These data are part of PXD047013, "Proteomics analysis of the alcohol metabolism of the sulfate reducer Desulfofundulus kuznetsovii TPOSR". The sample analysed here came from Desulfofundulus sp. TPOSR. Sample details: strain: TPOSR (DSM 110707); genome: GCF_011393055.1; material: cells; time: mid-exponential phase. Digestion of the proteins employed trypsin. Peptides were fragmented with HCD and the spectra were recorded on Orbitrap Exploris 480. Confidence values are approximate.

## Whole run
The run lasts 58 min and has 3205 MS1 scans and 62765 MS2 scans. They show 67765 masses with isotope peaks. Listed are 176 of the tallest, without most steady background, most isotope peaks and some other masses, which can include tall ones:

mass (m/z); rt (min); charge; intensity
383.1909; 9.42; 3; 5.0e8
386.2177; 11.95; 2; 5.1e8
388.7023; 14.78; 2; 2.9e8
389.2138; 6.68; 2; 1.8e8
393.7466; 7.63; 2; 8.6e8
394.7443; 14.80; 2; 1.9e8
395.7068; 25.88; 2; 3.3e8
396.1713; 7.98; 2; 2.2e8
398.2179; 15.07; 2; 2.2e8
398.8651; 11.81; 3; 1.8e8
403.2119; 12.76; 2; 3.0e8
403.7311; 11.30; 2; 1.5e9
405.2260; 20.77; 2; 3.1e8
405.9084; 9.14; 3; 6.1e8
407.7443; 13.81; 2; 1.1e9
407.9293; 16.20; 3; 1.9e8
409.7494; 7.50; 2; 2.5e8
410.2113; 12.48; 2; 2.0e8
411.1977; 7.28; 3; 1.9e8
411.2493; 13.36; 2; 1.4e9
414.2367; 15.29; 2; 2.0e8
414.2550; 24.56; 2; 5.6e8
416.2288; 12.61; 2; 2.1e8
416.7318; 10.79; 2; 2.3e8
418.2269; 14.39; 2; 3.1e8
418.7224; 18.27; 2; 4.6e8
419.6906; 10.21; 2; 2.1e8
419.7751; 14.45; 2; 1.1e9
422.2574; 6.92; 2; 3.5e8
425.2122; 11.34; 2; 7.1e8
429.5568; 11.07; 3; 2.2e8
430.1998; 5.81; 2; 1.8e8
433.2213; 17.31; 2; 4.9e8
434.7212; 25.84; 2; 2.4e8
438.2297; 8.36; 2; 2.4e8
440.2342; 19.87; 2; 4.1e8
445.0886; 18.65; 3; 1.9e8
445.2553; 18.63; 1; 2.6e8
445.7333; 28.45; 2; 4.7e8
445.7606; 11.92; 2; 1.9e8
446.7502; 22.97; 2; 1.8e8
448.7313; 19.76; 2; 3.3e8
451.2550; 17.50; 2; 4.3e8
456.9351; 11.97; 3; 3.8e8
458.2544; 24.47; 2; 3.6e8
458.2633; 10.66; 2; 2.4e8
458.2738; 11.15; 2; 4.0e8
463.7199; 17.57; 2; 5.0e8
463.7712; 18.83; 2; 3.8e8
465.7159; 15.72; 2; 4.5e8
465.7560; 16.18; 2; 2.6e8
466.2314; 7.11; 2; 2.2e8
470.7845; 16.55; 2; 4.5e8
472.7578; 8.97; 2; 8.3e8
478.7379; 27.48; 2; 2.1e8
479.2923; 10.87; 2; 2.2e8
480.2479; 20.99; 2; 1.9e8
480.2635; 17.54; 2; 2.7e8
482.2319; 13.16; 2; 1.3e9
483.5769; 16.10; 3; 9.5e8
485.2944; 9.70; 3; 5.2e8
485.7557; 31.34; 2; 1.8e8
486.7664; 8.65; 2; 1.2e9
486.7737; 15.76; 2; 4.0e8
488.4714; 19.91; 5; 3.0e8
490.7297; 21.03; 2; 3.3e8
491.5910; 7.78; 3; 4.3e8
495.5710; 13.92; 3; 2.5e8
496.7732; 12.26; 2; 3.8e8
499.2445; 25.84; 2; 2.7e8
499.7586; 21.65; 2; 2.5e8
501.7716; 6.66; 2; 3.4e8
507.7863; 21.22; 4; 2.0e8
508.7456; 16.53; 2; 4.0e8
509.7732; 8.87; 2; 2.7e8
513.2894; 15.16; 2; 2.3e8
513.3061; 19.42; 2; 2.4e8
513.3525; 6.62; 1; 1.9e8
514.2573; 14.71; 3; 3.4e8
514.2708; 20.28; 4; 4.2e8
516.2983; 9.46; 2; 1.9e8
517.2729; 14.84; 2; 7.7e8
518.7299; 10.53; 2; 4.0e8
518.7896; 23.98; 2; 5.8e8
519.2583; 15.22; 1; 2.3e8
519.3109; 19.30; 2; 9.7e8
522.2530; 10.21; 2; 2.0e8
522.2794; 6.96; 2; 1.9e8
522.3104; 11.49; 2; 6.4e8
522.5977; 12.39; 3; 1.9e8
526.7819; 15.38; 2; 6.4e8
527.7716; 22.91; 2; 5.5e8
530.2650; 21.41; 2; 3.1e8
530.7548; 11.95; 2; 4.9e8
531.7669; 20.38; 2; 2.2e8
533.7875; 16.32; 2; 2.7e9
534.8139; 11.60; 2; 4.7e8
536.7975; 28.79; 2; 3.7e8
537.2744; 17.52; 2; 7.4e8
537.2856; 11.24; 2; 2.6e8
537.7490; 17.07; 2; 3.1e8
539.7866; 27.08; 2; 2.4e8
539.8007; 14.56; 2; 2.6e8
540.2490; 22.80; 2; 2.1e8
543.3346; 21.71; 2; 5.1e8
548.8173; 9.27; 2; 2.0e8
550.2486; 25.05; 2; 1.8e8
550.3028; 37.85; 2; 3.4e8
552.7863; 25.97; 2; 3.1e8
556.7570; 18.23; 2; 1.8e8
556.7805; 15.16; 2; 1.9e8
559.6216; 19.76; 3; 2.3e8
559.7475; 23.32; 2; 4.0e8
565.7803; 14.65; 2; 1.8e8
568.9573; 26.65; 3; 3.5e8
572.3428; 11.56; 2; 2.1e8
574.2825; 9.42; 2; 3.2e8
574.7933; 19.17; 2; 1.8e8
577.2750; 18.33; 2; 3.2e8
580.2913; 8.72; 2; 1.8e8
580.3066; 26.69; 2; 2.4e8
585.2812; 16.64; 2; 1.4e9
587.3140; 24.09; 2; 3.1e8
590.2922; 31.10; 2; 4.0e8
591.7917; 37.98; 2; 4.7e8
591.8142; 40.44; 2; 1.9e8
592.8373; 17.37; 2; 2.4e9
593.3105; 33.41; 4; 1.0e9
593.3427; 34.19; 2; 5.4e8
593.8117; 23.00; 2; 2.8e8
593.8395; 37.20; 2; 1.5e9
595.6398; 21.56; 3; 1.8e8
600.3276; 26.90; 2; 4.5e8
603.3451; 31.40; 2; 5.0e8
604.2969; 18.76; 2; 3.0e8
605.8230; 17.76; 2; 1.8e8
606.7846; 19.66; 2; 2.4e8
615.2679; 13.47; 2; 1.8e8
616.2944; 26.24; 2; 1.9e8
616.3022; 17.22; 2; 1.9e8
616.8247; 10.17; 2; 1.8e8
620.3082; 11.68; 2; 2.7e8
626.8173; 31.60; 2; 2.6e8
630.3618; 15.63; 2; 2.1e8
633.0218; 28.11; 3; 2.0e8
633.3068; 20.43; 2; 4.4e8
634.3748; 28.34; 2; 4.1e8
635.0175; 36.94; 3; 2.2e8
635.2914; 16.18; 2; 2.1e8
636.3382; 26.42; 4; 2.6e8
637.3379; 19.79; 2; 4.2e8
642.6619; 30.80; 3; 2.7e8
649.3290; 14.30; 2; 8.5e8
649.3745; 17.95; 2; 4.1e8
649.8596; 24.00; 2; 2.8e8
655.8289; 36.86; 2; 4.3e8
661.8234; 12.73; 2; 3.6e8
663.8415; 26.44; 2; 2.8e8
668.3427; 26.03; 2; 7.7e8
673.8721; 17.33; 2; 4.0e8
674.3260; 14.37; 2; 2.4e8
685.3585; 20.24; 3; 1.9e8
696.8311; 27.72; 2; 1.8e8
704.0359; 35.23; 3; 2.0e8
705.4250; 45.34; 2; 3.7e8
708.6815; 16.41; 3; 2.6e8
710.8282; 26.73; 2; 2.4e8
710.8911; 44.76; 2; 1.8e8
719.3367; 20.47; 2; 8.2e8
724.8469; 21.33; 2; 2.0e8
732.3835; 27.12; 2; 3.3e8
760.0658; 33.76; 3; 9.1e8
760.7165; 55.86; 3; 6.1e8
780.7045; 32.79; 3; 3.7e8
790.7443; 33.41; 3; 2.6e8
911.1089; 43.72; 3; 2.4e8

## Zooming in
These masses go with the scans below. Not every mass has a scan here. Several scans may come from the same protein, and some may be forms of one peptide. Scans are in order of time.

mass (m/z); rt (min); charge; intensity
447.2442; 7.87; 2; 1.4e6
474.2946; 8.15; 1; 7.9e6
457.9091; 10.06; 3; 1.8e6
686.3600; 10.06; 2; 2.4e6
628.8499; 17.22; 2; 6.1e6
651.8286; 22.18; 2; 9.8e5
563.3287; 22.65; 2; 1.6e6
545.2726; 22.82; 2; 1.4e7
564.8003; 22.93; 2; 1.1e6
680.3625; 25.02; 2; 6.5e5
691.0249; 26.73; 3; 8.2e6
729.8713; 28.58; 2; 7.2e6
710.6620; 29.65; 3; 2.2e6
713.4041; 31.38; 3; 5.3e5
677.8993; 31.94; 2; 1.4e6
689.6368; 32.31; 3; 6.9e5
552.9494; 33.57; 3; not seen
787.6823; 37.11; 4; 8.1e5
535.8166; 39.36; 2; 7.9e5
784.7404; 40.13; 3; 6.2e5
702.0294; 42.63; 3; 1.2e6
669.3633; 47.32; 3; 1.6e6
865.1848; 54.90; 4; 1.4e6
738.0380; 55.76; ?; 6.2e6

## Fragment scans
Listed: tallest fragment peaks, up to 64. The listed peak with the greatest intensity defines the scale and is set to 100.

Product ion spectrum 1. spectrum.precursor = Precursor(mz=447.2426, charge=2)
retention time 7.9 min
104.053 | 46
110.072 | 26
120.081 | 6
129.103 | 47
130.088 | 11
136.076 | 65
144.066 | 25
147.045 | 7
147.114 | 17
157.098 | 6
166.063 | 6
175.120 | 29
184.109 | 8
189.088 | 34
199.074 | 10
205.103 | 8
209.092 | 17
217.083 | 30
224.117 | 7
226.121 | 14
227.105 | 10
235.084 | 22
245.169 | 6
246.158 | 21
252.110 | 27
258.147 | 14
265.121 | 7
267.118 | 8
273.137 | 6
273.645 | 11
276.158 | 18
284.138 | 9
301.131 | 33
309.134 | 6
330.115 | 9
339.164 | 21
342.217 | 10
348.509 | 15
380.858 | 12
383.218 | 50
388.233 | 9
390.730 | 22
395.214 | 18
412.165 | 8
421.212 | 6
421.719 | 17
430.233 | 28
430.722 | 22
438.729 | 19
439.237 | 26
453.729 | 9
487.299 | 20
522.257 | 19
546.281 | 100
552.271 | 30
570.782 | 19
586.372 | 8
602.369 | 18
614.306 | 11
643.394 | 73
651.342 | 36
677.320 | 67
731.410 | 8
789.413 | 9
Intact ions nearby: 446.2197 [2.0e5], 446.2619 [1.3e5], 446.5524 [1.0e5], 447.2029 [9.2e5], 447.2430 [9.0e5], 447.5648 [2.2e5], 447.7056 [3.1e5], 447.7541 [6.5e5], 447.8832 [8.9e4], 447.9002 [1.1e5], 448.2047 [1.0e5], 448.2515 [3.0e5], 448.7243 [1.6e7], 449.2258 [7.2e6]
Annotation:
y1 +K	147.11
y2 +E	276.16
y4 +FE	552.27
y5 +V	651.34
b3 +NKV	342.22
y1-H2O	129.10
y1-NH3	130.09
y2-H2O	258.15
b2-NH3	226.12
parent-NH3^2+	438.73
immonium F	120.08
Peptide call: NKVFEEK - low, 45%
Source protein: Lysine--tRNA ligase (lysS, A0A1M6JXT7, Desulfofundulus thermosubterraneus), if the peptide is right

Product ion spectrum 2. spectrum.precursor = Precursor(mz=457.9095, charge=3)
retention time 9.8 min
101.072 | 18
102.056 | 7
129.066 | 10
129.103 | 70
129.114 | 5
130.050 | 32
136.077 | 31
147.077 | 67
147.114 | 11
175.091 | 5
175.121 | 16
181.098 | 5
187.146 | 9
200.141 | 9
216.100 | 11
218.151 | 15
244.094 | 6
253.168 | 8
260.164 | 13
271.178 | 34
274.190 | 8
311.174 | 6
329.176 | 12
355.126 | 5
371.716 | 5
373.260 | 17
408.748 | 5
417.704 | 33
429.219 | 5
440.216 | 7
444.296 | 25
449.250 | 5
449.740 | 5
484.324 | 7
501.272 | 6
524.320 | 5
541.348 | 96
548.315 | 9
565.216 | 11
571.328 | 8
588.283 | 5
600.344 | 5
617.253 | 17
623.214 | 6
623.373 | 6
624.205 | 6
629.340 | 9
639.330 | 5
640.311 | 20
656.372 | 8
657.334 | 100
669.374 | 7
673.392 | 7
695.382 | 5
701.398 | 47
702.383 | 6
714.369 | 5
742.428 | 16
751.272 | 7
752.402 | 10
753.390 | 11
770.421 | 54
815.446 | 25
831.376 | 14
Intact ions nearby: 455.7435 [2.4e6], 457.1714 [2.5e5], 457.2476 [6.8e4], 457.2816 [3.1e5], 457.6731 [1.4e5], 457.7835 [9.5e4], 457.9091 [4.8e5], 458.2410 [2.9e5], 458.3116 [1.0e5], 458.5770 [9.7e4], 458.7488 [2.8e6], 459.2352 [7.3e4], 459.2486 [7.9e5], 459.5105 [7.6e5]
Annotation:
y1 +R	175.12
y2 +V	274.19
y3 +V	373.26
y4 +A	444.30
y5 +P	541.35
y5^2+	271.18
y6 +D	656.37
b2 +AK	200.14
b5 +EMQ	588.28
b7 +QD	831.38
y5-NH3	524.32
b3-H2O	311.17
immonium Q	101.07
immonium E	102.06
immonium R	129.11
Peptide call: AKEMQQDPAVVR - high, 99%
Source protein: Trigger factor (tig, A0A1M6IYP4, Desulfofundulus thermosubterraneus)

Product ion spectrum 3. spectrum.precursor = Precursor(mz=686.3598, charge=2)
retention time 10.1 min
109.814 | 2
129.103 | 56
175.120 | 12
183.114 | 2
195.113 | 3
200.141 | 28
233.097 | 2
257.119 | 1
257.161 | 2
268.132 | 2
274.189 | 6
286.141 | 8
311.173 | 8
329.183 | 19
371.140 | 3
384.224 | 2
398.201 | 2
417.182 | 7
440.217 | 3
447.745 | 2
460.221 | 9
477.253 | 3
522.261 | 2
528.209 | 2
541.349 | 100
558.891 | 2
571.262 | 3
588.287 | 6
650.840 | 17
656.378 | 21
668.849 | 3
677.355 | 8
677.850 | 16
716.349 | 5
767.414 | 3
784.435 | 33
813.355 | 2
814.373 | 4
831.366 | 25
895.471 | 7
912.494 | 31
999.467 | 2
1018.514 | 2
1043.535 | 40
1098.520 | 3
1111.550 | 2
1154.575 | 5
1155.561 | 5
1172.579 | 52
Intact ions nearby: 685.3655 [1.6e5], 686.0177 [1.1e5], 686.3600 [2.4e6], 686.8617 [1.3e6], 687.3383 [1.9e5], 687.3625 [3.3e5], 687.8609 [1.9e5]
Same neutral mass as scan 2, at another charge and at about the same time. Shared peaks include that scan's b2, b5, b7, y1, y2, y5 and y6.
Annotation:
y1 +R	175.12
y2 +V	274.19
y5 +PAV	541.35
y6 +D	656.38
y7 +Q	784.44
y8 +Q	912.49
y9 +M	1043.54
y10 +E	1172.58
y11^2+ +K	650.84
b2 +AK	200.14
b3 +E	329.18
b4 +M	460.22
b5 +Q	588.29
b6 +Q	716.35
b7 +D	831.37
b9 +PA	999.47
b10 +V	1098.52
y2-NH3	257.16
y7-NH3	767.41
y8-NH3	895.47
y8-H2O^2+	447.75
y10-H2O	1154.58
y10-NH3	1155.56
b2-NH3	183.11
b3-H2O	311.17
b5-NH3	571.26
b7-H2O	813.36
parent-H2O^2+	677.36
parent-NH3^2+	677.85
Peptide call: AKEMQQDPAVVR - high, 99%
Source protein: Trigger factor (tig, A0A1M6IYP4, Desulfofundulus thermosubterraneus)

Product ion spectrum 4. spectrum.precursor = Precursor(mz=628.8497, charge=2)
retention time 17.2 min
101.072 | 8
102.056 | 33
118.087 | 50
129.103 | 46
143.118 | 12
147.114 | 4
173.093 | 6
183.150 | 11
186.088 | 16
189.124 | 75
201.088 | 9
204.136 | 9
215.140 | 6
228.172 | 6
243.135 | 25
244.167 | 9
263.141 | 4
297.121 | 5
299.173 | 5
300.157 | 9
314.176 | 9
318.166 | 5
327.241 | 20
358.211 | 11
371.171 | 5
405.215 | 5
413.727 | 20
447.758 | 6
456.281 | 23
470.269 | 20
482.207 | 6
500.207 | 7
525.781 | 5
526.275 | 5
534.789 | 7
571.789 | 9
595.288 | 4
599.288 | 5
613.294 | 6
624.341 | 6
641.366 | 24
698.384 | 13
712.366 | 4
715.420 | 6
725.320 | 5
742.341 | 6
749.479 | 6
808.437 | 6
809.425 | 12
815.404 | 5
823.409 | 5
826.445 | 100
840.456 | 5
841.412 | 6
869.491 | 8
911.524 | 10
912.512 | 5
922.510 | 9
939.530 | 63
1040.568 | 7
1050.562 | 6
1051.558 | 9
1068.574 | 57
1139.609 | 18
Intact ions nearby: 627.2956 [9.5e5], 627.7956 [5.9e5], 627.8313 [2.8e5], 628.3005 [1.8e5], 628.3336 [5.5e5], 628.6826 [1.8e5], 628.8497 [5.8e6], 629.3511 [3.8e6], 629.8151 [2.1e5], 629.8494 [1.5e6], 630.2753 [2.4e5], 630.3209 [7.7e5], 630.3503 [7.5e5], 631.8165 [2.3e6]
Annotation:
y1 +V	118.09
y2 +A	189.12
y3 +E	318.17
b2 +KV	228.17
b3 +V	327.24
b4 +E	456.28
b6 +GQ	641.37
b7 +G	698.38
b8 +Q	826.45
b8^2+	413.73
b9 +L	939.53
b9^2+	470.27
b10 +E	1068.57
b10^2+	534.79
b11 +A	1139.61
y3-H2O	300.16
b6-NH3	624.34
b8-H2O	808.44
b8-NH3	809.43
b8-NH3^2+	405.22
b9-NH3	922.51
b10-H2O	1050.56
b10-H2O^2+	525.78
b10-NH3^2+	526.28
internal EA-CO	173.09
internal GQ	186.09
internal EA	201.09
internal LE-CO	215.14
internal LE	243.14
internal GQL	299.17
internal GQGQ	371.17
immonium Q	101.07
immonium E	102.06
Peptide call: KVVEGQGQLEAV - high, 99%
Source protein: Trigger factor (tig, A0A1M6IYP4, Desulfofundulus thermosubterraneus)

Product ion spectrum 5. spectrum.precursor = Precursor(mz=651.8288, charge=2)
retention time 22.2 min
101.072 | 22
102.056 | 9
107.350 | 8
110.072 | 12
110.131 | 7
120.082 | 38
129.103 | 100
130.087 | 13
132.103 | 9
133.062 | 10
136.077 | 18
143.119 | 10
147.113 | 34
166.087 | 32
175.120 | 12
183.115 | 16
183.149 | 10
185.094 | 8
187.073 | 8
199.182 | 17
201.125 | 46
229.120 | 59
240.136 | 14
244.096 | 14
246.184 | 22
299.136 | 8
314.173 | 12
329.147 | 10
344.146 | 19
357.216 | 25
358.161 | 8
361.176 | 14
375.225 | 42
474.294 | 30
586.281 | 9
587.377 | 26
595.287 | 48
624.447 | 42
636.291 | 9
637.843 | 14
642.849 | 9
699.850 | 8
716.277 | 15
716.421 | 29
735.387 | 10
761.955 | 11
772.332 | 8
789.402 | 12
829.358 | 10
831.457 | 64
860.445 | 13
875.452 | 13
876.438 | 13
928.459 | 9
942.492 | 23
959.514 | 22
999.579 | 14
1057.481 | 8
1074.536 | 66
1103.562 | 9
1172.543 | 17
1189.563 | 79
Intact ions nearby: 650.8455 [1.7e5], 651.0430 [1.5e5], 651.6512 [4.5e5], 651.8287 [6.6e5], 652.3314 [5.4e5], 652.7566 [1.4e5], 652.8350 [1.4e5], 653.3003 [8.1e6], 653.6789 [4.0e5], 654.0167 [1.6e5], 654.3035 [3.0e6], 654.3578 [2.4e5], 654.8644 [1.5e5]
Annotation:
y1 +K	147.11
y2 +V	246.18
y3 +E	375.23
y4 +V	474.29
y5 +L	587.38
y6 +E	716.42
y7 +D	831.46
y8 +Q	959.51
y9 +D	1074.54
y10 +D	1189.56
y10^2+	595.29
b2 +LD	229.12
b3 +D	344.15
b6 +QDE	716.28
b7 +L	829.36
b9 +VE	1057.48
y1-H2O	129.10
y1-NH3	130.09
y3-H2O	357.22
y8-NH3	942.49
y10-NH3	1172.54
y10-H2O^2+	586.28
a2	201.13
internal DQ	244.10
internal DEL	358.16
immonium Q	101.07
immonium E	102.06
Peptide call: LDDQDELVEVK - high, 99%
Source protein: DNA gyrase subunit A (gyrA, A0A1M6D0Y0, Desulfofundulus thermosubterraneus)

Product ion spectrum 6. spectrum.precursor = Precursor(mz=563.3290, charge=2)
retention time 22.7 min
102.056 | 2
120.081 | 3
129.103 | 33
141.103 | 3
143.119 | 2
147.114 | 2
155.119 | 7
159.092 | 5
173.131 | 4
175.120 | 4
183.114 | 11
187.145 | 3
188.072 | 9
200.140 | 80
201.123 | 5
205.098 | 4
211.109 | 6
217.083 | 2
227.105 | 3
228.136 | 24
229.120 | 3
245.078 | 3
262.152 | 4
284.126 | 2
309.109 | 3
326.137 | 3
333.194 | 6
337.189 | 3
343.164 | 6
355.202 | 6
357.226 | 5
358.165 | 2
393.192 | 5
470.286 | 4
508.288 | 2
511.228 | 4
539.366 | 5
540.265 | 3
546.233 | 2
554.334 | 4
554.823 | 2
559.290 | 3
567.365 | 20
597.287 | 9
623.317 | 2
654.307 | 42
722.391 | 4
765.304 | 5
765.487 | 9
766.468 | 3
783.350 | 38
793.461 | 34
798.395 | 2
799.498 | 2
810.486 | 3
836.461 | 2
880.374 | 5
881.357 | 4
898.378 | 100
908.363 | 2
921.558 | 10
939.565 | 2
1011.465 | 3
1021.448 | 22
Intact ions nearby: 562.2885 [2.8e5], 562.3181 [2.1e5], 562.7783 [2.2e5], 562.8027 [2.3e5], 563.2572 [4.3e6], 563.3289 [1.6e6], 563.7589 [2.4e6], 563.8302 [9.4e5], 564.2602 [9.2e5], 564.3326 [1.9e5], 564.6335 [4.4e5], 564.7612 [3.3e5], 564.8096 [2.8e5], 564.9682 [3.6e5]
Annotation:
y1 +W	205.10
y2 +K	333.19
y4 +PE	559.29
b2 +SL	201.12
b3 +R	357.23
b5 +PL	567.37
b7 +PE	793.46
b8 +K	921.56
b2-H2O	183.11
a2	173.13
a5	539.37
immonium E	102.06
immonium W	159.09
Peptide call: SLRPLPEKW - high, 98%
Source protein: Lysine--tRNA ligase (lysS, A0A1M6JXT7, Desulfofundulus thermosubterraneus)

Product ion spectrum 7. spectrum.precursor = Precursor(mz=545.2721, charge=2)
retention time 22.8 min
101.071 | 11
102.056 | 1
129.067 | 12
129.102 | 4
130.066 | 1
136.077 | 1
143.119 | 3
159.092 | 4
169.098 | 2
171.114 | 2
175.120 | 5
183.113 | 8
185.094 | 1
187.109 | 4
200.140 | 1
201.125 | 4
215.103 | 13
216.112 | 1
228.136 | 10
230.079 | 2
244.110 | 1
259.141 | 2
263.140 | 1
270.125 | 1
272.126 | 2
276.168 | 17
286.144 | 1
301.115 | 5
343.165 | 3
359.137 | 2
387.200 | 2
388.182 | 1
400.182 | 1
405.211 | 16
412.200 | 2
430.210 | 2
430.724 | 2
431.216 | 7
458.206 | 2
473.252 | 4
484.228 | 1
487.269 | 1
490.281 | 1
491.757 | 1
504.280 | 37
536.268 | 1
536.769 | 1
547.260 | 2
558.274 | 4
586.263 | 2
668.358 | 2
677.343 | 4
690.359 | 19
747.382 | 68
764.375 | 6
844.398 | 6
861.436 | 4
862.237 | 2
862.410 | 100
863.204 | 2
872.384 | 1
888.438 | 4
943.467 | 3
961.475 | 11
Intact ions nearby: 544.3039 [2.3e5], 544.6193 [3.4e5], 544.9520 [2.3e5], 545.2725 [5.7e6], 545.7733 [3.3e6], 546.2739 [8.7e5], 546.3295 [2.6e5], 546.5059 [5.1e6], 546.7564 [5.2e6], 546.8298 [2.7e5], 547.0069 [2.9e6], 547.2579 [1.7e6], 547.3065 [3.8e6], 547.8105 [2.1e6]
Annotation:
y1 +R	175.12
y2 +T	276.17
y3 +E	405.21
y4 +V	504.28
y5 +W	690.36
y6 +G	747.38
y7 +D	862.41
y8 +V	961.48
b2 +GA	129.07
b3 +V	228.14
b4 +D	343.17
b5 +G	400.18
b6 +W	586.26
y2-NH3	259.14
y3-H2O	387.20
y3-NH3	388.18
y7-H2O	844.40
y8-H2O	943.47
a2	101.07
a3	200.14
a6	558.27
parent-H2O^2+	536.27
internal AV-CO	143.12
internal AV	171.11
internal VD-CO	187.11
internal VD	215.10
internal GW-CO	216.11
internal GW	244.11
internal VDG	272.13
internal DGW	359.14
internal VDGW	458.21
immonium E	102.06
immonium W	159.09
parent-H2O^2+ iso1	536.77
Peptide call: GAVDGWVETR - medium, 75%

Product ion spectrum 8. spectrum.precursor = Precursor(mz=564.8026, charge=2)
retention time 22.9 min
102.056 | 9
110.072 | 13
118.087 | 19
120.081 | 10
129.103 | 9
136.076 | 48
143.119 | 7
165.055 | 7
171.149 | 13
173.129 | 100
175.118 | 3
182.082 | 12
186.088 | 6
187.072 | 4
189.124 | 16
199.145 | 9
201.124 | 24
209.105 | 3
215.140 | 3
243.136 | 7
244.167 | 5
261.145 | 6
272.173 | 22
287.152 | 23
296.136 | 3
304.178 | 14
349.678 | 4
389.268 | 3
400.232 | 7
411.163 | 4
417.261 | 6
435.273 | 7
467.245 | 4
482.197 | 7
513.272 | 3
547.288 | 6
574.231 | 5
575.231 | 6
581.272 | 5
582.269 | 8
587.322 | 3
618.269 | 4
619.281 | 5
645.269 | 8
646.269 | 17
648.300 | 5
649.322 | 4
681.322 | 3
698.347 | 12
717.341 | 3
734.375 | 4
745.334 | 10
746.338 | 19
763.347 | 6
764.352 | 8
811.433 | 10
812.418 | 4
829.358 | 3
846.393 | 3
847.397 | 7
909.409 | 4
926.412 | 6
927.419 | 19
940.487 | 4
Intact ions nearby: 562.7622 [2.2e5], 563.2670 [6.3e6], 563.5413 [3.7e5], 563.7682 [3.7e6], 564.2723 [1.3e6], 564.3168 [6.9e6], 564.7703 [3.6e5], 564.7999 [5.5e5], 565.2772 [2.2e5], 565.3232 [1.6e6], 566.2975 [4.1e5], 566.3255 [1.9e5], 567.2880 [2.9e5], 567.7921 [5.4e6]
Relative to scan 4, this peptide measures about 128.09 Da lighter. Recurring here: scan 4's y1 and y2. Moved by the same mass: scan 4's b3 to 199.15 (b2 here), b6 to 513.27 (b5 here), b8 to 698.35 (b7 here), b9 to 811.43 (b8 here), b10 to 940.49 (b9 here).
Annotation:
y1 +V	118.09
y2 +A	189.12
b2 +VV	199.15
b5 +EGQ	513.27
b7 +GQ	698.35
b8 +L	811.43
b9 +E	940.49
b7-NH3	681.32
a2	171.15
immonium E	102.06
Peptide call: VVEGQGQLEAV - fairly high, 85%
Source protein: Trigger factor (tig, A0A1M6IYP4, Desulfofundulus thermosubterraneus)

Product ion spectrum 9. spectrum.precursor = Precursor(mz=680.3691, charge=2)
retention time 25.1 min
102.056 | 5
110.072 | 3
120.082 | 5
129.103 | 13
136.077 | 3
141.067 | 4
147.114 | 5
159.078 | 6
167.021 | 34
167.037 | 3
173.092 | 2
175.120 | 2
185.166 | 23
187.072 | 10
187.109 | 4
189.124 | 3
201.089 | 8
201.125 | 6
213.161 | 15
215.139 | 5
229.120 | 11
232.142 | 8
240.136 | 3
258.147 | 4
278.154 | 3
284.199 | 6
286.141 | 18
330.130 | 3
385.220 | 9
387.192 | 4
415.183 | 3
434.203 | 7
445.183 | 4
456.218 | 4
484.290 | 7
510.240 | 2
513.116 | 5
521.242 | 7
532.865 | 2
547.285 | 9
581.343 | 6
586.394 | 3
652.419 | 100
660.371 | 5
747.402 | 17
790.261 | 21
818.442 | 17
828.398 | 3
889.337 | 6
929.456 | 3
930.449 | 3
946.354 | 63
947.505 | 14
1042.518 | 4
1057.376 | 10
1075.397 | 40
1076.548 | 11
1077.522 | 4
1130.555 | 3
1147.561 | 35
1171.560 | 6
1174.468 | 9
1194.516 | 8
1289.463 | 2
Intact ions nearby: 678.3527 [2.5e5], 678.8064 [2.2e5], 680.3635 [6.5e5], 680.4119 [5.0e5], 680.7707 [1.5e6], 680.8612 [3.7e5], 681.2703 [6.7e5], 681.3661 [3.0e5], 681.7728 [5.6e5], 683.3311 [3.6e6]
Annotation:
y1 +R	175.12
y2 +G	232.14
y4 +SD	434.20
y5 +I	547.29
y6 +L	660.37
y7 +S	747.40
y8 +A	818.44
y11 +AEE	1147.56
b2 +LV	213.16
b3 +A	284.20
y9-NH3	930.45
a2	185.17
internal AEE	330.13
immonium E	102.06
Peptide call: LVAEEASLISDGR - fairly high, 90%
Source protein: a variant or close relative of Phage-shock protein (GFC01_02780, A0A6N7IMP9, Desulfofundulus thermobenzoicus)

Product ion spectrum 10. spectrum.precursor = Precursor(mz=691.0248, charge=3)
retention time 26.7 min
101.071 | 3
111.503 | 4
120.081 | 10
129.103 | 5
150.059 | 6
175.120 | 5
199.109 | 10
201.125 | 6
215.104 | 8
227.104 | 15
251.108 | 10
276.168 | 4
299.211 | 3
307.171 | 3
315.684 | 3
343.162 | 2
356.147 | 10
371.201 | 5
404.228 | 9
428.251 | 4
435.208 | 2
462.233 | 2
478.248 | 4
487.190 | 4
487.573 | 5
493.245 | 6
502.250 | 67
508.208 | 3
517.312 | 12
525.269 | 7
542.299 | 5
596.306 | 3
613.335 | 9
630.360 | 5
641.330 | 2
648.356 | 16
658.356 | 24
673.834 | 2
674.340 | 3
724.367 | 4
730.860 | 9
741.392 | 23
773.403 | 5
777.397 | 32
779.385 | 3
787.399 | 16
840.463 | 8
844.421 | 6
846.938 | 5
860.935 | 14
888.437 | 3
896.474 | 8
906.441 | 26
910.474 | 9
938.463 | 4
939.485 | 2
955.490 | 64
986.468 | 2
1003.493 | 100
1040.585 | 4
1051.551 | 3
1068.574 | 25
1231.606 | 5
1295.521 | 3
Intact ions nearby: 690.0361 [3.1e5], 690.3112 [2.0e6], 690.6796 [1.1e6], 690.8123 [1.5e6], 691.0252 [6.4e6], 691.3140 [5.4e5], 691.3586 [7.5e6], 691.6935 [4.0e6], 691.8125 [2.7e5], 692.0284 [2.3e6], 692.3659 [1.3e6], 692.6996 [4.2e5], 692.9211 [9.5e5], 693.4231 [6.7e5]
Annotation:
y1 +R	175.12
y2 +T	276.17
y3 +Q	404.23
y4 +I	517.31
y5 +M	648.36
y6 +E	777.40
y7 +E	906.44
y8 +P	1003.49
y8^2+	502.25
y10 +DI	1231.61
b3 +KAV	299.21
b4 +E	428.25
b5 +N	542.30
b6 +A	613.34
b6^2+	307.17
b7 +Q	741.39
b7^2+	371.20
b8 +V	840.46
b9 +D	955.49
b9^2+	478.25
b10 +I	1068.57
y7-H2O	888.44
y8-NH3	986.47
y8-H2O^2+	493.25
b5-NH3	525.27
b6-NH3	596.31
b7-NH3	724.37
b9-NH3	938.46
b10-NH3	1051.55
a10	1040.59
internal PE-CO	199.11
internal VD	215.10
internal PE	227.10
internal VEN	343.16
internal PEE	356.15
internal PEEM	487.19
immonium Q	101.07
Peptide call: KAVENAQVDIPEEMIQTR - high, 99%
Source protein: Trigger factor (tig, A0A1M6IYP4, Desulfofundulus thermosubterraneus)

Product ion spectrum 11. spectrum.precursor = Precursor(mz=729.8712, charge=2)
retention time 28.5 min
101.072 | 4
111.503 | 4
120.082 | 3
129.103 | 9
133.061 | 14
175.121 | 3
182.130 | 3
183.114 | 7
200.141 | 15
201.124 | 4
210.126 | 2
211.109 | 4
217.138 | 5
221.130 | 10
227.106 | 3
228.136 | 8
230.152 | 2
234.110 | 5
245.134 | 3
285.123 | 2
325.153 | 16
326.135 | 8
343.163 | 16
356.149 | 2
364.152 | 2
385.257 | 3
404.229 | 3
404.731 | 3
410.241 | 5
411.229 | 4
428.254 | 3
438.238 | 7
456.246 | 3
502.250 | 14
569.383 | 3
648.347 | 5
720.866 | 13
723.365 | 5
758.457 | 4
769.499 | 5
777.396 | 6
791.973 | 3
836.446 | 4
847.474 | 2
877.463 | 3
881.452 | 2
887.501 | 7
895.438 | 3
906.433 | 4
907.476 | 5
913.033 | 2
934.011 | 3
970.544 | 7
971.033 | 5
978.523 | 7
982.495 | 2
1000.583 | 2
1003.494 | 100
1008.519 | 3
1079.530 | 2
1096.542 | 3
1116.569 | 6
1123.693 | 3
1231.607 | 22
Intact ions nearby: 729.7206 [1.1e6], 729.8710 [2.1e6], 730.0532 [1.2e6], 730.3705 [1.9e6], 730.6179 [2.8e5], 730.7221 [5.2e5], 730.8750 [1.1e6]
Compared with scan 10, the neutral mass is about 612.32 Da lighter. Recurring here: that scan's y1, y3, y5, y6, y7, y8, y8^2+ and y10. Shifted by that mass: that scan's b8 to 228.14 (b2 here), b9 to 343.16 (b3 here), b10 to 456.25 (b4 here).
Annotation:
y1 +R	175.12
y3 +QT	404.23
y5 +MI	648.35
y6 +E	777.40
y7 +E	906.43
y8 +P	1003.49
y8^2+	502.25
y9 +I	1116.57
y10 +D	1231.61
b2 +QV	228.14
b3 +D	343.16
b4 +I	456.25
b2-H2O	210.13
b2-NH3	211.11
b3-H2O	325.15
b3-NH3	326.14
b4-H2O	438.24
a1	101.07
a2	200.14
a4	428.25
parent-H2O^2+	720.87
internal MI-CO	217.14
internal PE	227.11
internal MI	245.13
internal PEE	356.15
Peptide call: QVDIPEEMIQTR - high, 99%
Source protein: Trigger factor (tig, A0A1M6IYP4, Desulfofundulus thermosubterraneus)

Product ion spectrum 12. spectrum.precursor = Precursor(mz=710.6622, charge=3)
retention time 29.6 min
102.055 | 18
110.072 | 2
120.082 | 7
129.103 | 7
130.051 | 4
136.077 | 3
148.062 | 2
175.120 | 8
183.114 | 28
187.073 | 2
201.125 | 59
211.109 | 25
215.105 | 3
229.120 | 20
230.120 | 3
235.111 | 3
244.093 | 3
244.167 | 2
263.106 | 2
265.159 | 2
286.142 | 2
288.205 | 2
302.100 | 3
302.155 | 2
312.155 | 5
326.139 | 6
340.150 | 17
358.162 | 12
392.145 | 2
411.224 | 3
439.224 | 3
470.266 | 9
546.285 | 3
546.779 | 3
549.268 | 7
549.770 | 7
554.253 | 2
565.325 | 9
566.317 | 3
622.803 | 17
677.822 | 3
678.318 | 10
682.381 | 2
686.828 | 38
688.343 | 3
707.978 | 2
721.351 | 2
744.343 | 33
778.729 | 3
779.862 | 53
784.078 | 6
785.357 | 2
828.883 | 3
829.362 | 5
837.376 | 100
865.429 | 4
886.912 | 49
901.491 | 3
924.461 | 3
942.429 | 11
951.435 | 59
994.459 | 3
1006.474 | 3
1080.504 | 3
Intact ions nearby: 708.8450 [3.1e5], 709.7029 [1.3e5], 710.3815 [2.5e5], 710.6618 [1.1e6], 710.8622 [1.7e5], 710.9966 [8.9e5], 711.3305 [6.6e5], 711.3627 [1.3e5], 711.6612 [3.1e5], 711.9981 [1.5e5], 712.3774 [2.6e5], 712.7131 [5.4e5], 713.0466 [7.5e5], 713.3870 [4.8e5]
Annotation:
y1 +R	175.12
y4 +RAY	565.33
y9^2+	549.27
y10^2+ +F	622.80
y11^2+ +Q	686.83
y12^2+ +D	744.34
y13^2+ +A	779.86
y14^2+ +D	837.38
y15^2+ +V	886.91
y16^2+ +E	951.44
b2 +EV	229.12
b3 +E	358.16
y9-NH3	1080.50
y11-H2O^2+	677.82
y11-NH3^2+	678.32
y16-H2O^2+	942.43
b2-H2O	211.11
b3-H2O	340.15
b4-H2O	439.22
b5-H2O	554.25
a1	102.06
a2	201.13
internal DA	187.07
internal VD	215.11
internal FS	235.11
internal DQ	244.09
internal VDA	286.14
internal DAD	302.10
immonium F	120.08
immonium Y	136.08
y9^2+ iso1	549.77
Peptide call: EVEVDADQFSQAMDRAYR - high, 99%
Source protein: Trigger factor (tig, A0A1M6IYP4, Desulfofundulus thermosubterraneus)

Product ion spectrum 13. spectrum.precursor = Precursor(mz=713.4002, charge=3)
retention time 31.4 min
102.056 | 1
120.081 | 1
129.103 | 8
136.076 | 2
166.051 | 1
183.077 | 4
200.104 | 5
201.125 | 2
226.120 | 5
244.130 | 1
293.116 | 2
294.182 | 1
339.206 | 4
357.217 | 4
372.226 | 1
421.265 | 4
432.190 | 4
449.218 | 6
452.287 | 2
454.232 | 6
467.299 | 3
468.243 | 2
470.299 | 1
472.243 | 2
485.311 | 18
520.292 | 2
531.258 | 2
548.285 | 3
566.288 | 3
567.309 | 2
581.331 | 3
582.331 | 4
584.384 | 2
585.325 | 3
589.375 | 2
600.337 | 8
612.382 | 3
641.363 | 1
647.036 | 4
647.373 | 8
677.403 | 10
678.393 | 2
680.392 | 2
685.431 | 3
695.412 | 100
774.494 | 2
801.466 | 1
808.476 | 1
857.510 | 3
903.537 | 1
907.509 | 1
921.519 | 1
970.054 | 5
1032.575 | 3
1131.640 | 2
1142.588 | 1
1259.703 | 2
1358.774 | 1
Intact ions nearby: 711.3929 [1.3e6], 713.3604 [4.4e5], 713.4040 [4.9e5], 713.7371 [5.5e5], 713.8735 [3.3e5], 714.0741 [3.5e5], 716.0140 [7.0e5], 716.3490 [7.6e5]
Annotation:
y2 +FK	294.18
y5 +PVV	589.38
y7 +GK	774.49
y8 +E	903.54
y9 +E	1032.58
y10 +V	1131.64
y11 +Q	1259.70
y12 +V	1358.77
y15^2+ +LEL	857.51
y16^2+ +Q	921.52
y17^2+ +P	970.05
y17^3+	647.04
b2 +AQ	200.10
y1-H2O	129.10
b2-NH3	183.08
b5-H2O	520.29
immonium E	102.06
immonium F	120.08
y17^3+ iso1	647.37
Peptide call: AQPQLELVQVEEGKPVVFK - fairly high, 90%
Source protein: Trigger factor (tig, A0A1M6IYP4, Desulfofundulus thermosubterraneus)

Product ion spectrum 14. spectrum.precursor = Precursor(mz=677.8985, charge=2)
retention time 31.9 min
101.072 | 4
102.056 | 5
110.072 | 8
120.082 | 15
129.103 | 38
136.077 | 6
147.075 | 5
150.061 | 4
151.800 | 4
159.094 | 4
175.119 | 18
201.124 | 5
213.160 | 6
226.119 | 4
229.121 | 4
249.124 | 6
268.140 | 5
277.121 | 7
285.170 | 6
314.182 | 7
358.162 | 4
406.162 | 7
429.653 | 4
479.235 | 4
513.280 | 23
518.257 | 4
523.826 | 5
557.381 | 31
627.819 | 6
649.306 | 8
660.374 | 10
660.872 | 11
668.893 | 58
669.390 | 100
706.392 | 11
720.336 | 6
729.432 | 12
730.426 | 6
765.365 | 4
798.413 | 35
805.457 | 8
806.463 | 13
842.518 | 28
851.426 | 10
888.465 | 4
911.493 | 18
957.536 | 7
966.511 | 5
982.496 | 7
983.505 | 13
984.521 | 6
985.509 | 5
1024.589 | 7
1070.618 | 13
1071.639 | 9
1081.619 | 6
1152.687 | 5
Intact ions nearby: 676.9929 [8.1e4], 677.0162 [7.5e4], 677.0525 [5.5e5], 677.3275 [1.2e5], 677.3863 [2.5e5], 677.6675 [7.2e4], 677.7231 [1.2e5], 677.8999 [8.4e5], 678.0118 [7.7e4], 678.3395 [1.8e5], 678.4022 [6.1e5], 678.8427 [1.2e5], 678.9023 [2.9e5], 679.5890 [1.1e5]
Annotation:
y1 +R	175.12
y5	557.38
y7 +GD	729.43
y8 +I	842.52
y9 +D	957.54
y10 +L	1070.62
b2 +QR	285.17
b4 +LD	513.28
b7 +IGD	798.41
b8 +I	911.49
b9 +I	1024.59
b10 +G	1081.62
y3-NH3	314.18
b2-NH3	268.14
a1	101.07
parent-H2O^2+	668.89
parent-NH3^2+	669.39
internal LD-CO	201.12
internal LD	229.12
Peptide call: QRLDIGDIIGVR - high, 99%
Source protein: Lysine--tRNA ligase (lysS, A0A1M6JXT7, Desulfofundulus thermosubterraneus)

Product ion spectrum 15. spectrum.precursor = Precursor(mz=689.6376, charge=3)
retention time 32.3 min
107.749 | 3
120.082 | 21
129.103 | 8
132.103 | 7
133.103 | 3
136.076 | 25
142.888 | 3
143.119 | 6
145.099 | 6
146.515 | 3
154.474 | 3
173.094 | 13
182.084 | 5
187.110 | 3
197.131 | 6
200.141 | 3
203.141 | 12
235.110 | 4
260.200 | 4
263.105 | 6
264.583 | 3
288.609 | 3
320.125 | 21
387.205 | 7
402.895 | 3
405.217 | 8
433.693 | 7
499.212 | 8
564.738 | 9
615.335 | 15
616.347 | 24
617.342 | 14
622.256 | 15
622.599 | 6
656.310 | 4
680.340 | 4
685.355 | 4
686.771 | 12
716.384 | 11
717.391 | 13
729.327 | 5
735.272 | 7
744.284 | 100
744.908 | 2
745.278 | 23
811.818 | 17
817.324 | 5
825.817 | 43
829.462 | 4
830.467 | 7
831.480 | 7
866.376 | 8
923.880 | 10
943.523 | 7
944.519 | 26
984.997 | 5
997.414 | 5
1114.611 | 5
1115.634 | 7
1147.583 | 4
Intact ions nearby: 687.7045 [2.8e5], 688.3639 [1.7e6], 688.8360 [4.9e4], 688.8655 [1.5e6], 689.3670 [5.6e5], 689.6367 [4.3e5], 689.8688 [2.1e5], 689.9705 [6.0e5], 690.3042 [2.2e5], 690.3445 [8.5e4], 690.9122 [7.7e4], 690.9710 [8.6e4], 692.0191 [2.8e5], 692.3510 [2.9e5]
Annotation:
y1 +L	132.10
y2 +A	203.14
b7	729.33
b8 +H	866.38
b8^2+	433.69
b9 +M	997.41
b9^2+	499.21
b10^2+ +M	564.74
b11^2+ +D	622.26
b12^2+ +E	686.77
b13^2+ +D	744.28
b14^2+ +Y	825.82
b13-H2O^2+	735.27
b16-H2O^2+	923.88
internal TA-CO	145.10
internal TA	173.09
immonium Y	136.08
Peptide call: RAGDEEAHMMDEDYITAL - high, 99%
Source protein: Lysine--tRNA ligase (lysS, A0A1M6JXT7, Desulfofundulus thermosubterraneus)

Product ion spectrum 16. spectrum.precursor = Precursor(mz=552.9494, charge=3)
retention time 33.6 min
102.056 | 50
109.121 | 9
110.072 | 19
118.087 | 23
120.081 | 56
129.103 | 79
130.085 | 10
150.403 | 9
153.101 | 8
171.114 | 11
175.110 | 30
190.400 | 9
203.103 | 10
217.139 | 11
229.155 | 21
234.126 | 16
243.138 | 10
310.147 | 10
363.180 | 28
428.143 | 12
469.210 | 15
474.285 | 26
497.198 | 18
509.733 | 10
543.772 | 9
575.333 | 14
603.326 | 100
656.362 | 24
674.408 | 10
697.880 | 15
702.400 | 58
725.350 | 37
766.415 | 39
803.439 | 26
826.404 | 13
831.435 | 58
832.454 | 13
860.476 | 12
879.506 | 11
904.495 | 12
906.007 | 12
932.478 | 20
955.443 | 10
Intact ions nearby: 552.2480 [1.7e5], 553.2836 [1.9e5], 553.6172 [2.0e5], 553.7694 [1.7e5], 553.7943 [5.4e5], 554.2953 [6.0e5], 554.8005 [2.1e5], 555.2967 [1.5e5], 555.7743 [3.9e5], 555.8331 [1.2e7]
Annotation:
y2 +PI	229.16
y6	725.35
y6^2+	363.18
y7 +T	826.40
y8 +E	955.44
b4	474.29
b5 +E	603.33
b6 +V	702.40
b7 +E	831.44
b8 +T	932.48
y8-H2O^2+	469.21
a5	575.33
a7	803.44
a8	904.50
immonium E	102.06
immonium H	110.07
immonium F	120.08
Peptide call: RGFLEVETPMMHPI - fairly high, 90%
Source protein: Lysine--tRNA ligase (lysS, A0A1M6JXT7, Desulfofundulus thermosubterraneus)

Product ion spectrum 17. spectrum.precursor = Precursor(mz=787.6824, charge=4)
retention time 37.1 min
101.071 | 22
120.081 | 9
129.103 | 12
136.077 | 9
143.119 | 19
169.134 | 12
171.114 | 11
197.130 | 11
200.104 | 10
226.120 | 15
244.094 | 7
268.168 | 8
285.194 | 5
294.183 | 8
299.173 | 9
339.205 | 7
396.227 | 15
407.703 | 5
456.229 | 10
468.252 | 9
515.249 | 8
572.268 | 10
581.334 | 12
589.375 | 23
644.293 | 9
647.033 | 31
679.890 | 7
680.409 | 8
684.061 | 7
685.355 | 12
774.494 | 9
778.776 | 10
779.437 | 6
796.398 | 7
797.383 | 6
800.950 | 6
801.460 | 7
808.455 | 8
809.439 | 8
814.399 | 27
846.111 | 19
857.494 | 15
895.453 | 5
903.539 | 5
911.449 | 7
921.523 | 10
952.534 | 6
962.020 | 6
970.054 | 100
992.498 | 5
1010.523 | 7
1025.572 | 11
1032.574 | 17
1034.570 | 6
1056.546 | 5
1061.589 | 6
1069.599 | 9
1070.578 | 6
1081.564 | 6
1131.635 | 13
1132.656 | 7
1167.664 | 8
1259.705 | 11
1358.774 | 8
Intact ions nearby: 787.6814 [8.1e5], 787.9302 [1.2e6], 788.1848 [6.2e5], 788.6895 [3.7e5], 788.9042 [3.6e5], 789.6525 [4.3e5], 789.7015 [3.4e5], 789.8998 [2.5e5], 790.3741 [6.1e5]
Compared with scan 13, this peptide measures about 1009.52 Da heavier. Recurring here: that scan's y9, y10, y11, y12, y15^2+, y16^2+, y17^2+ and y17^3+.
Annotation:
y2 +FK	294.18
y3^2+ +V	197.13
y5 +PV	589.38
y7 +GK	774.49
y8 +E	903.54
y9 +E	1032.57
y10 +V	1131.64
y11 +Q	1259.71
y12 +V	1358.77
y12^2+	679.89
y14^2+ +EL	800.95
y15^2+ +L	857.49
y16^2+ +Q	921.52
y17^2+ +P	970.05
y17^3+	647.03
y19^2+ +AQ	1069.60
y21^2+ +PV	1167.66
y21^3+	778.78
b2 +AV	171.11
b3 +Q	299.17
b5 +DT	515.25
b6 +G	572.27
b7 +I	685.36
b8 +E	814.40
b9 +P	911.45
b10 +V	1010.52
b11 +A	1081.56
y1-H2O	129.10
y18-NH3^2+	1025.57
b8-H2O	796.40
b8-NH3	797.38
b10-H2O	992.50
a2	143.12
internal AQ	200.10
internal QP	226.12
internal QD	244.09
internal PVA	268.17
internal PQL	339.21
internal PVAQ	396.23
internal PQLEL	581.33
immonium Q	101.07
immonium F	120.08
Peptide call: AVQDTGIEPVAQPQLELVQVEEGKPVVFK - high, 99%
Source protein: Trigger factor (tig, A0A1M6IYP4, Desulfofundulus thermosubterraneus)

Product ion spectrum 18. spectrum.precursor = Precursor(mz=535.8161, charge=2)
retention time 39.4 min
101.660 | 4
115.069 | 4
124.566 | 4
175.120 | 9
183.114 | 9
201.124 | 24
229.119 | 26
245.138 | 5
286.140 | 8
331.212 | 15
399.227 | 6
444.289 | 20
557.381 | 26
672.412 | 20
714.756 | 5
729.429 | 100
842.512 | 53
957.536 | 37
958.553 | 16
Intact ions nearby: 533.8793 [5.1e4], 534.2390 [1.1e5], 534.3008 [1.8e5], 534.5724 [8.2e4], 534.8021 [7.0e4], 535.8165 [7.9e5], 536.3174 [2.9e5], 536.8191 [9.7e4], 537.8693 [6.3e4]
Compared with scan 14, this peptide measures about 284.16 Da lighter. Recurring here: scan 14's y1, y5, y7, y8 and y9. Shifted by that mass: scan 14's b4 to 229.12 (b2 here).
Annotation:
y1 +R	175.12
y3 +GV	331.21
y4 +I	444.29
y5 +I	557.38
y6 +D	672.41
y7 +G	729.43
y8 +I	842.51
y9 +D	957.54
b2 +LD	229.12
b4 +IG	399.23
a2	201.12
internal DIG	286.14
Peptide call: LDIGDIIGVR - high, 99%
Source protein: Lysine--tRNA ligase (lysS, A0A1M6JXT7, Desulfofundulus thermosubterraneus)

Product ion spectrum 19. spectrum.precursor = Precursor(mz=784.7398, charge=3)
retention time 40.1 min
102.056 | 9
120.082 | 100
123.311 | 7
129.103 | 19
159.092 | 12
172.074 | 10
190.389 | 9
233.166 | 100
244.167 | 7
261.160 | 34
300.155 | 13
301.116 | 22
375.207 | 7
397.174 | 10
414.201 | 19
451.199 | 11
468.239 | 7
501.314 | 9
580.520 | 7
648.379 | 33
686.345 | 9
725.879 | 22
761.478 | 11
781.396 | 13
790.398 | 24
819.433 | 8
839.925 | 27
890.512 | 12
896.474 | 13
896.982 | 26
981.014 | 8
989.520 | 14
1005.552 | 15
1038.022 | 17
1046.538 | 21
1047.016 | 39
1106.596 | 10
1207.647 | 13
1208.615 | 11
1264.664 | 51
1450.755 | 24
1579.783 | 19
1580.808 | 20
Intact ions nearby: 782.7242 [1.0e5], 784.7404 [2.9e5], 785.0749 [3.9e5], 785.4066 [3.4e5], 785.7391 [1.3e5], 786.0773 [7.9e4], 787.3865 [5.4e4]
Annotation:
y2 +PK	244.17
y4 +TR	501.31
y5 +F	648.38
y6 +I	761.48
y7 +E	890.51
y8 +D	1005.55
y9 +T	1106.60
y10 +T	1207.65
y11 +G	1264.66
y12 +W	1450.76
y12^2+	725.88
y13 +E	1579.78
y13^2+	790.40
y14^2+ +V	839.93
y15^2+ +L	896.47
y17^2+ +GE	989.52
y18^2+ +N	1046.54
b2 +FL	261.16
b3 +N	375.21
y1-H2O	129.10
y13-H2O^2+	781.40
y17-NH3^2+	981.01
y18-NH3^2+	1038.02
a2	233.17
internal NG	172.07
internal NGE	301.12
internal LNGE	414.20
immonium E	102.06
immonium F	120.08
immonium W	159.09
y15^2+ iso1	896.98
Peptide call: FLNGELVEWGTTDEIFTRPK - high, 99%
Source protein: Phosphate ABC transporter ATP-binding protein, PhoT family (SAMN02745219_00662, A0A1M6CFW5, Desulfofundulus thermosubterraneus)

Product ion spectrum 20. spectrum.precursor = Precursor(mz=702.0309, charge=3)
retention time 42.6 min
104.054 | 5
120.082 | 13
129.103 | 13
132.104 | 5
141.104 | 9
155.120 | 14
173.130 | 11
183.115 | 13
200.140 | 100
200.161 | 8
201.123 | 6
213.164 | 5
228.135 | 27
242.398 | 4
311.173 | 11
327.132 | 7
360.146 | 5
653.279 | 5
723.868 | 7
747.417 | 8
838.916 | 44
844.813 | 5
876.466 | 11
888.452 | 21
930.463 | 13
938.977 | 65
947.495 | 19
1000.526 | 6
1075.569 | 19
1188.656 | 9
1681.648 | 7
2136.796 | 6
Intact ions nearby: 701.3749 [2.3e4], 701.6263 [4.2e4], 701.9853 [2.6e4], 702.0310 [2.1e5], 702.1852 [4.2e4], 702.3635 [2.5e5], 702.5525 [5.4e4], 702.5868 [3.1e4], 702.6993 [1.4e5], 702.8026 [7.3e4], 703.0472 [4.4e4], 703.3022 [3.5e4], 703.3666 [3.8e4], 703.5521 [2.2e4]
Annotation:
y6	747.42
y7 +E	876.47
y8 +A	947.50
y9 +Q	1075.57
y10 +I	1188.66
y12^2+ +EE	723.87
y14^2+ +TE	838.92
y15^2+ +V	888.45
y16^2+ +T	938.98
b2 +NI	228.14
y1-H2O	129.10
y2-NH3	201.12
y8-NH3	930.46
b3-H2O	311.17
a2	200.14
immonium M	104.05
Peptide call: NITVTEEEIQAEIERMAK - high, 99%
Source protein: Trigger factor (tig, A0A1M6IYP4, Desulfofundulus thermosubterraneus)

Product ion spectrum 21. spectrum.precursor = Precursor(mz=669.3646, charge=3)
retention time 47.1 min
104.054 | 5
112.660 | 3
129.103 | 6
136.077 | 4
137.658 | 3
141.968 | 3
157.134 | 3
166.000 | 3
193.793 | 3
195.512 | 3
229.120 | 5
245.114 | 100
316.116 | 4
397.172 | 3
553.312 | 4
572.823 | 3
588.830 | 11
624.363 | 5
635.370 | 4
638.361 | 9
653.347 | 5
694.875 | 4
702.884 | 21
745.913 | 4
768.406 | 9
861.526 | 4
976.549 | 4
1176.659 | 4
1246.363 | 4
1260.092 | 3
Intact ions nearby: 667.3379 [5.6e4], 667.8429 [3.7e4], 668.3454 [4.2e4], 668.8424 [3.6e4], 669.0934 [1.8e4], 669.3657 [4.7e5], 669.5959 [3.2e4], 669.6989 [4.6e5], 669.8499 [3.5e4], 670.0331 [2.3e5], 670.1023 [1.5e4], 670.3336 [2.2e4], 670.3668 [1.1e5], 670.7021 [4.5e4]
Annotation:
y2 +PE	245.11
b6	635.37
b8 +LL	861.53
b9 +D	976.55
b10^2+ +E	553.31
b11 +A	1176.66
b11^2+	588.83
b12^2+ +V	638.36
b13^2+ +E	702.88
b14^2+ +M	768.41
internal LD	229.12
internal DEA	316.12
immonium M	104.05
Peptide call: HIGKQALLDEAVEMLIPE - high, 99%
Source protein: Trigger factor (tig, A0A1M6IYP4, Desulfofundulus thermosubterraneus)

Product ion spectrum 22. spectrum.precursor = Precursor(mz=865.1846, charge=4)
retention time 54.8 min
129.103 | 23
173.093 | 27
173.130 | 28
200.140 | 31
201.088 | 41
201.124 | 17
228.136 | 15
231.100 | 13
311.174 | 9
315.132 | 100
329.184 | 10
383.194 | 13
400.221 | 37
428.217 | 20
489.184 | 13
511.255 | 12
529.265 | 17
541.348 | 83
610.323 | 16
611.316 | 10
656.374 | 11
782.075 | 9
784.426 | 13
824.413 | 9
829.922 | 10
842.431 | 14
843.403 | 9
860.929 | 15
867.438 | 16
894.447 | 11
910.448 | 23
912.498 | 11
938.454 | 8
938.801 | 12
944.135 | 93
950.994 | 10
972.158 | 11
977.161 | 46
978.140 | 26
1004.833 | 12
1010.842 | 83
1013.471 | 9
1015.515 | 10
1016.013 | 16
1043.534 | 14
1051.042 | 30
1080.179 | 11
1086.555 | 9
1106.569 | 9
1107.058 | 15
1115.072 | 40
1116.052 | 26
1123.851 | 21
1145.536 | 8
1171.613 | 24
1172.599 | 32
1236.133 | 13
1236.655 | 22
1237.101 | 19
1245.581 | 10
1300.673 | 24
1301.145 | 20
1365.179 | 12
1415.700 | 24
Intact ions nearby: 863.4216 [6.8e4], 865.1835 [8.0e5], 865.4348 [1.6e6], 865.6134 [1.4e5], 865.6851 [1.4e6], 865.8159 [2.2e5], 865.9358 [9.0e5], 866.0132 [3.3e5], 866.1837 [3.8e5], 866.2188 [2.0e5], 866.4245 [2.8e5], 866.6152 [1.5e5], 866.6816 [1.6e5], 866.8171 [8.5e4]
Compared with scan 3, the neutral mass is about 2086.00 Da heavier. Shared peaks include that scan's y5, y6, y7, y8, y9 and y10.
Annotation:
y5	541.35
y6 +D	656.37
y7 +Q	784.43
y8 +Q	912.50
y9 +M	1043.53
y10 +E	1172.60
y11 +K	1300.67
y14^2+ +RMA	829.92
y15^2+ +E	894.45
y16^2+ +I	950.99
y17^2+ +E	1015.52
y18^2+ +A	1051.04
y19^2+ +Q	1115.07
y20^2+ +I	1171.61
y21^2+ +E	1236.13
y21^3+	824.41
y22^3+ +E	867.44
y23^2+ +E	1365.18
y23^3+	910.45
y24^2+ +T	1415.70
y24^3+	944.14
y25^3+ +V	977.16
y26^3+ +T	1010.84
y28^3+ +NI	1086.56
b2 +AE	201.09
b3 +N	315.13
b4 +I	428.22
b5 +T	529.27
y19-NH3^2+	1106.57
b5-H2O	511.26
b6-H2O	610.32
b6-NH3	611.32
a2	173.09
a4	400.22
parent-NH3^4+	860.93
internal TV-CO	173.13
internal AK	200.14
internal TV	201.12
internal NI	228.14
internal TE	231.10
internal NIT-H2O	311.17
internal NIT	329.18
internal DPAV	383.19
internal TEEE	489.18
y17^2+ iso1	1016.01
Peptide call: AENITVTEEEIQAEIERMAKEMQQDPAVVR - high, 99%
Source protein: Trigger factor (tig, A0A1M6IYP4, Desulfofundulus thermosubterraneus)

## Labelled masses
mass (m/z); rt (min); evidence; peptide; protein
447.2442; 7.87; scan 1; NKVFEEK (only a guess); lysS, if the peptide is right
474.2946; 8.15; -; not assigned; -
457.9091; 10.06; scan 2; AKEMQQDPAVVR; tig
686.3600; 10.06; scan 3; AKEMQQDPAVVR; tig
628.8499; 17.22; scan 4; KVVEGQGQLEAV; tig
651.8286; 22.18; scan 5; LDDQDELVEVK; gyrA
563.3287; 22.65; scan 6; SLRPLPEKW; lysS
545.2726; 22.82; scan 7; GAVDGWVETR (uncertain); -
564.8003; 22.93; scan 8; VVEGQGQLEAV; tig
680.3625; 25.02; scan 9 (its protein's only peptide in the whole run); LVAEEASLISDGR; a variant or close relative of Phage-shock protein (A0A6N7IMP9) (rests on one peptide)
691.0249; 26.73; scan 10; KAVENAQVDIPEEMIQTR; tig
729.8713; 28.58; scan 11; QVDIPEEMIQTR; tig
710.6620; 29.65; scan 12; EVEVDADQFSQAMDRAYR; tig
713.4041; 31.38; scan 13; AQPQLELVQVEEGKPVVFK; tig
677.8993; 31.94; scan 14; QRLDIGDIIGVR; lysS
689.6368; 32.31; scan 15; RAGDEEAHMMDEDYITAL; lysS
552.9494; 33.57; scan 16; RGFLEVETPMMHPI; lysS
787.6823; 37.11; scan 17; AVQDTGIEPVAQPQLELVQVEEGKPVVFK; tig
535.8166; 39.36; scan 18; LDIGDIIGVR; lysS
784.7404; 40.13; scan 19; FLNGELVEWGTTDEIFTRPK; Phosphate ABC transporter ATP-binding protein, PhoT family (A0A1M6CFW5)
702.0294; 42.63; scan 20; NITVTEEEIQAEIERMAK; tig
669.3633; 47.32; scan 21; HIGKQALLDEAVEMLIPE; tig
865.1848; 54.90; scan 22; AENITVTEEEIQAEIERMAKEMQQDPAVVR; tig
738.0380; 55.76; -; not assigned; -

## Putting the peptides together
- Scans 2, 3, 4, 8, 10, 11, 12, 13, 17, 20, 21 and 22: 11 peptides of Trigger factor (tig, A0A1M6IYP4, Desulfofundulus thermosubterraneus). These scans cover residues 16-33, 57-74, 79-107, 294-311 and 368-409 of its 438 residues.
- Scans 6, 14, 15, 16 and 18: 5 peptides of Lysine--tRNA ligase (lysS, A0A1M6JXT7, Desulfofundulus thermosubterraneus). These scans cover residues 106-117, 141-149, 193-206 and 440-457 of its 497 residues. Scan 1 may belong here too.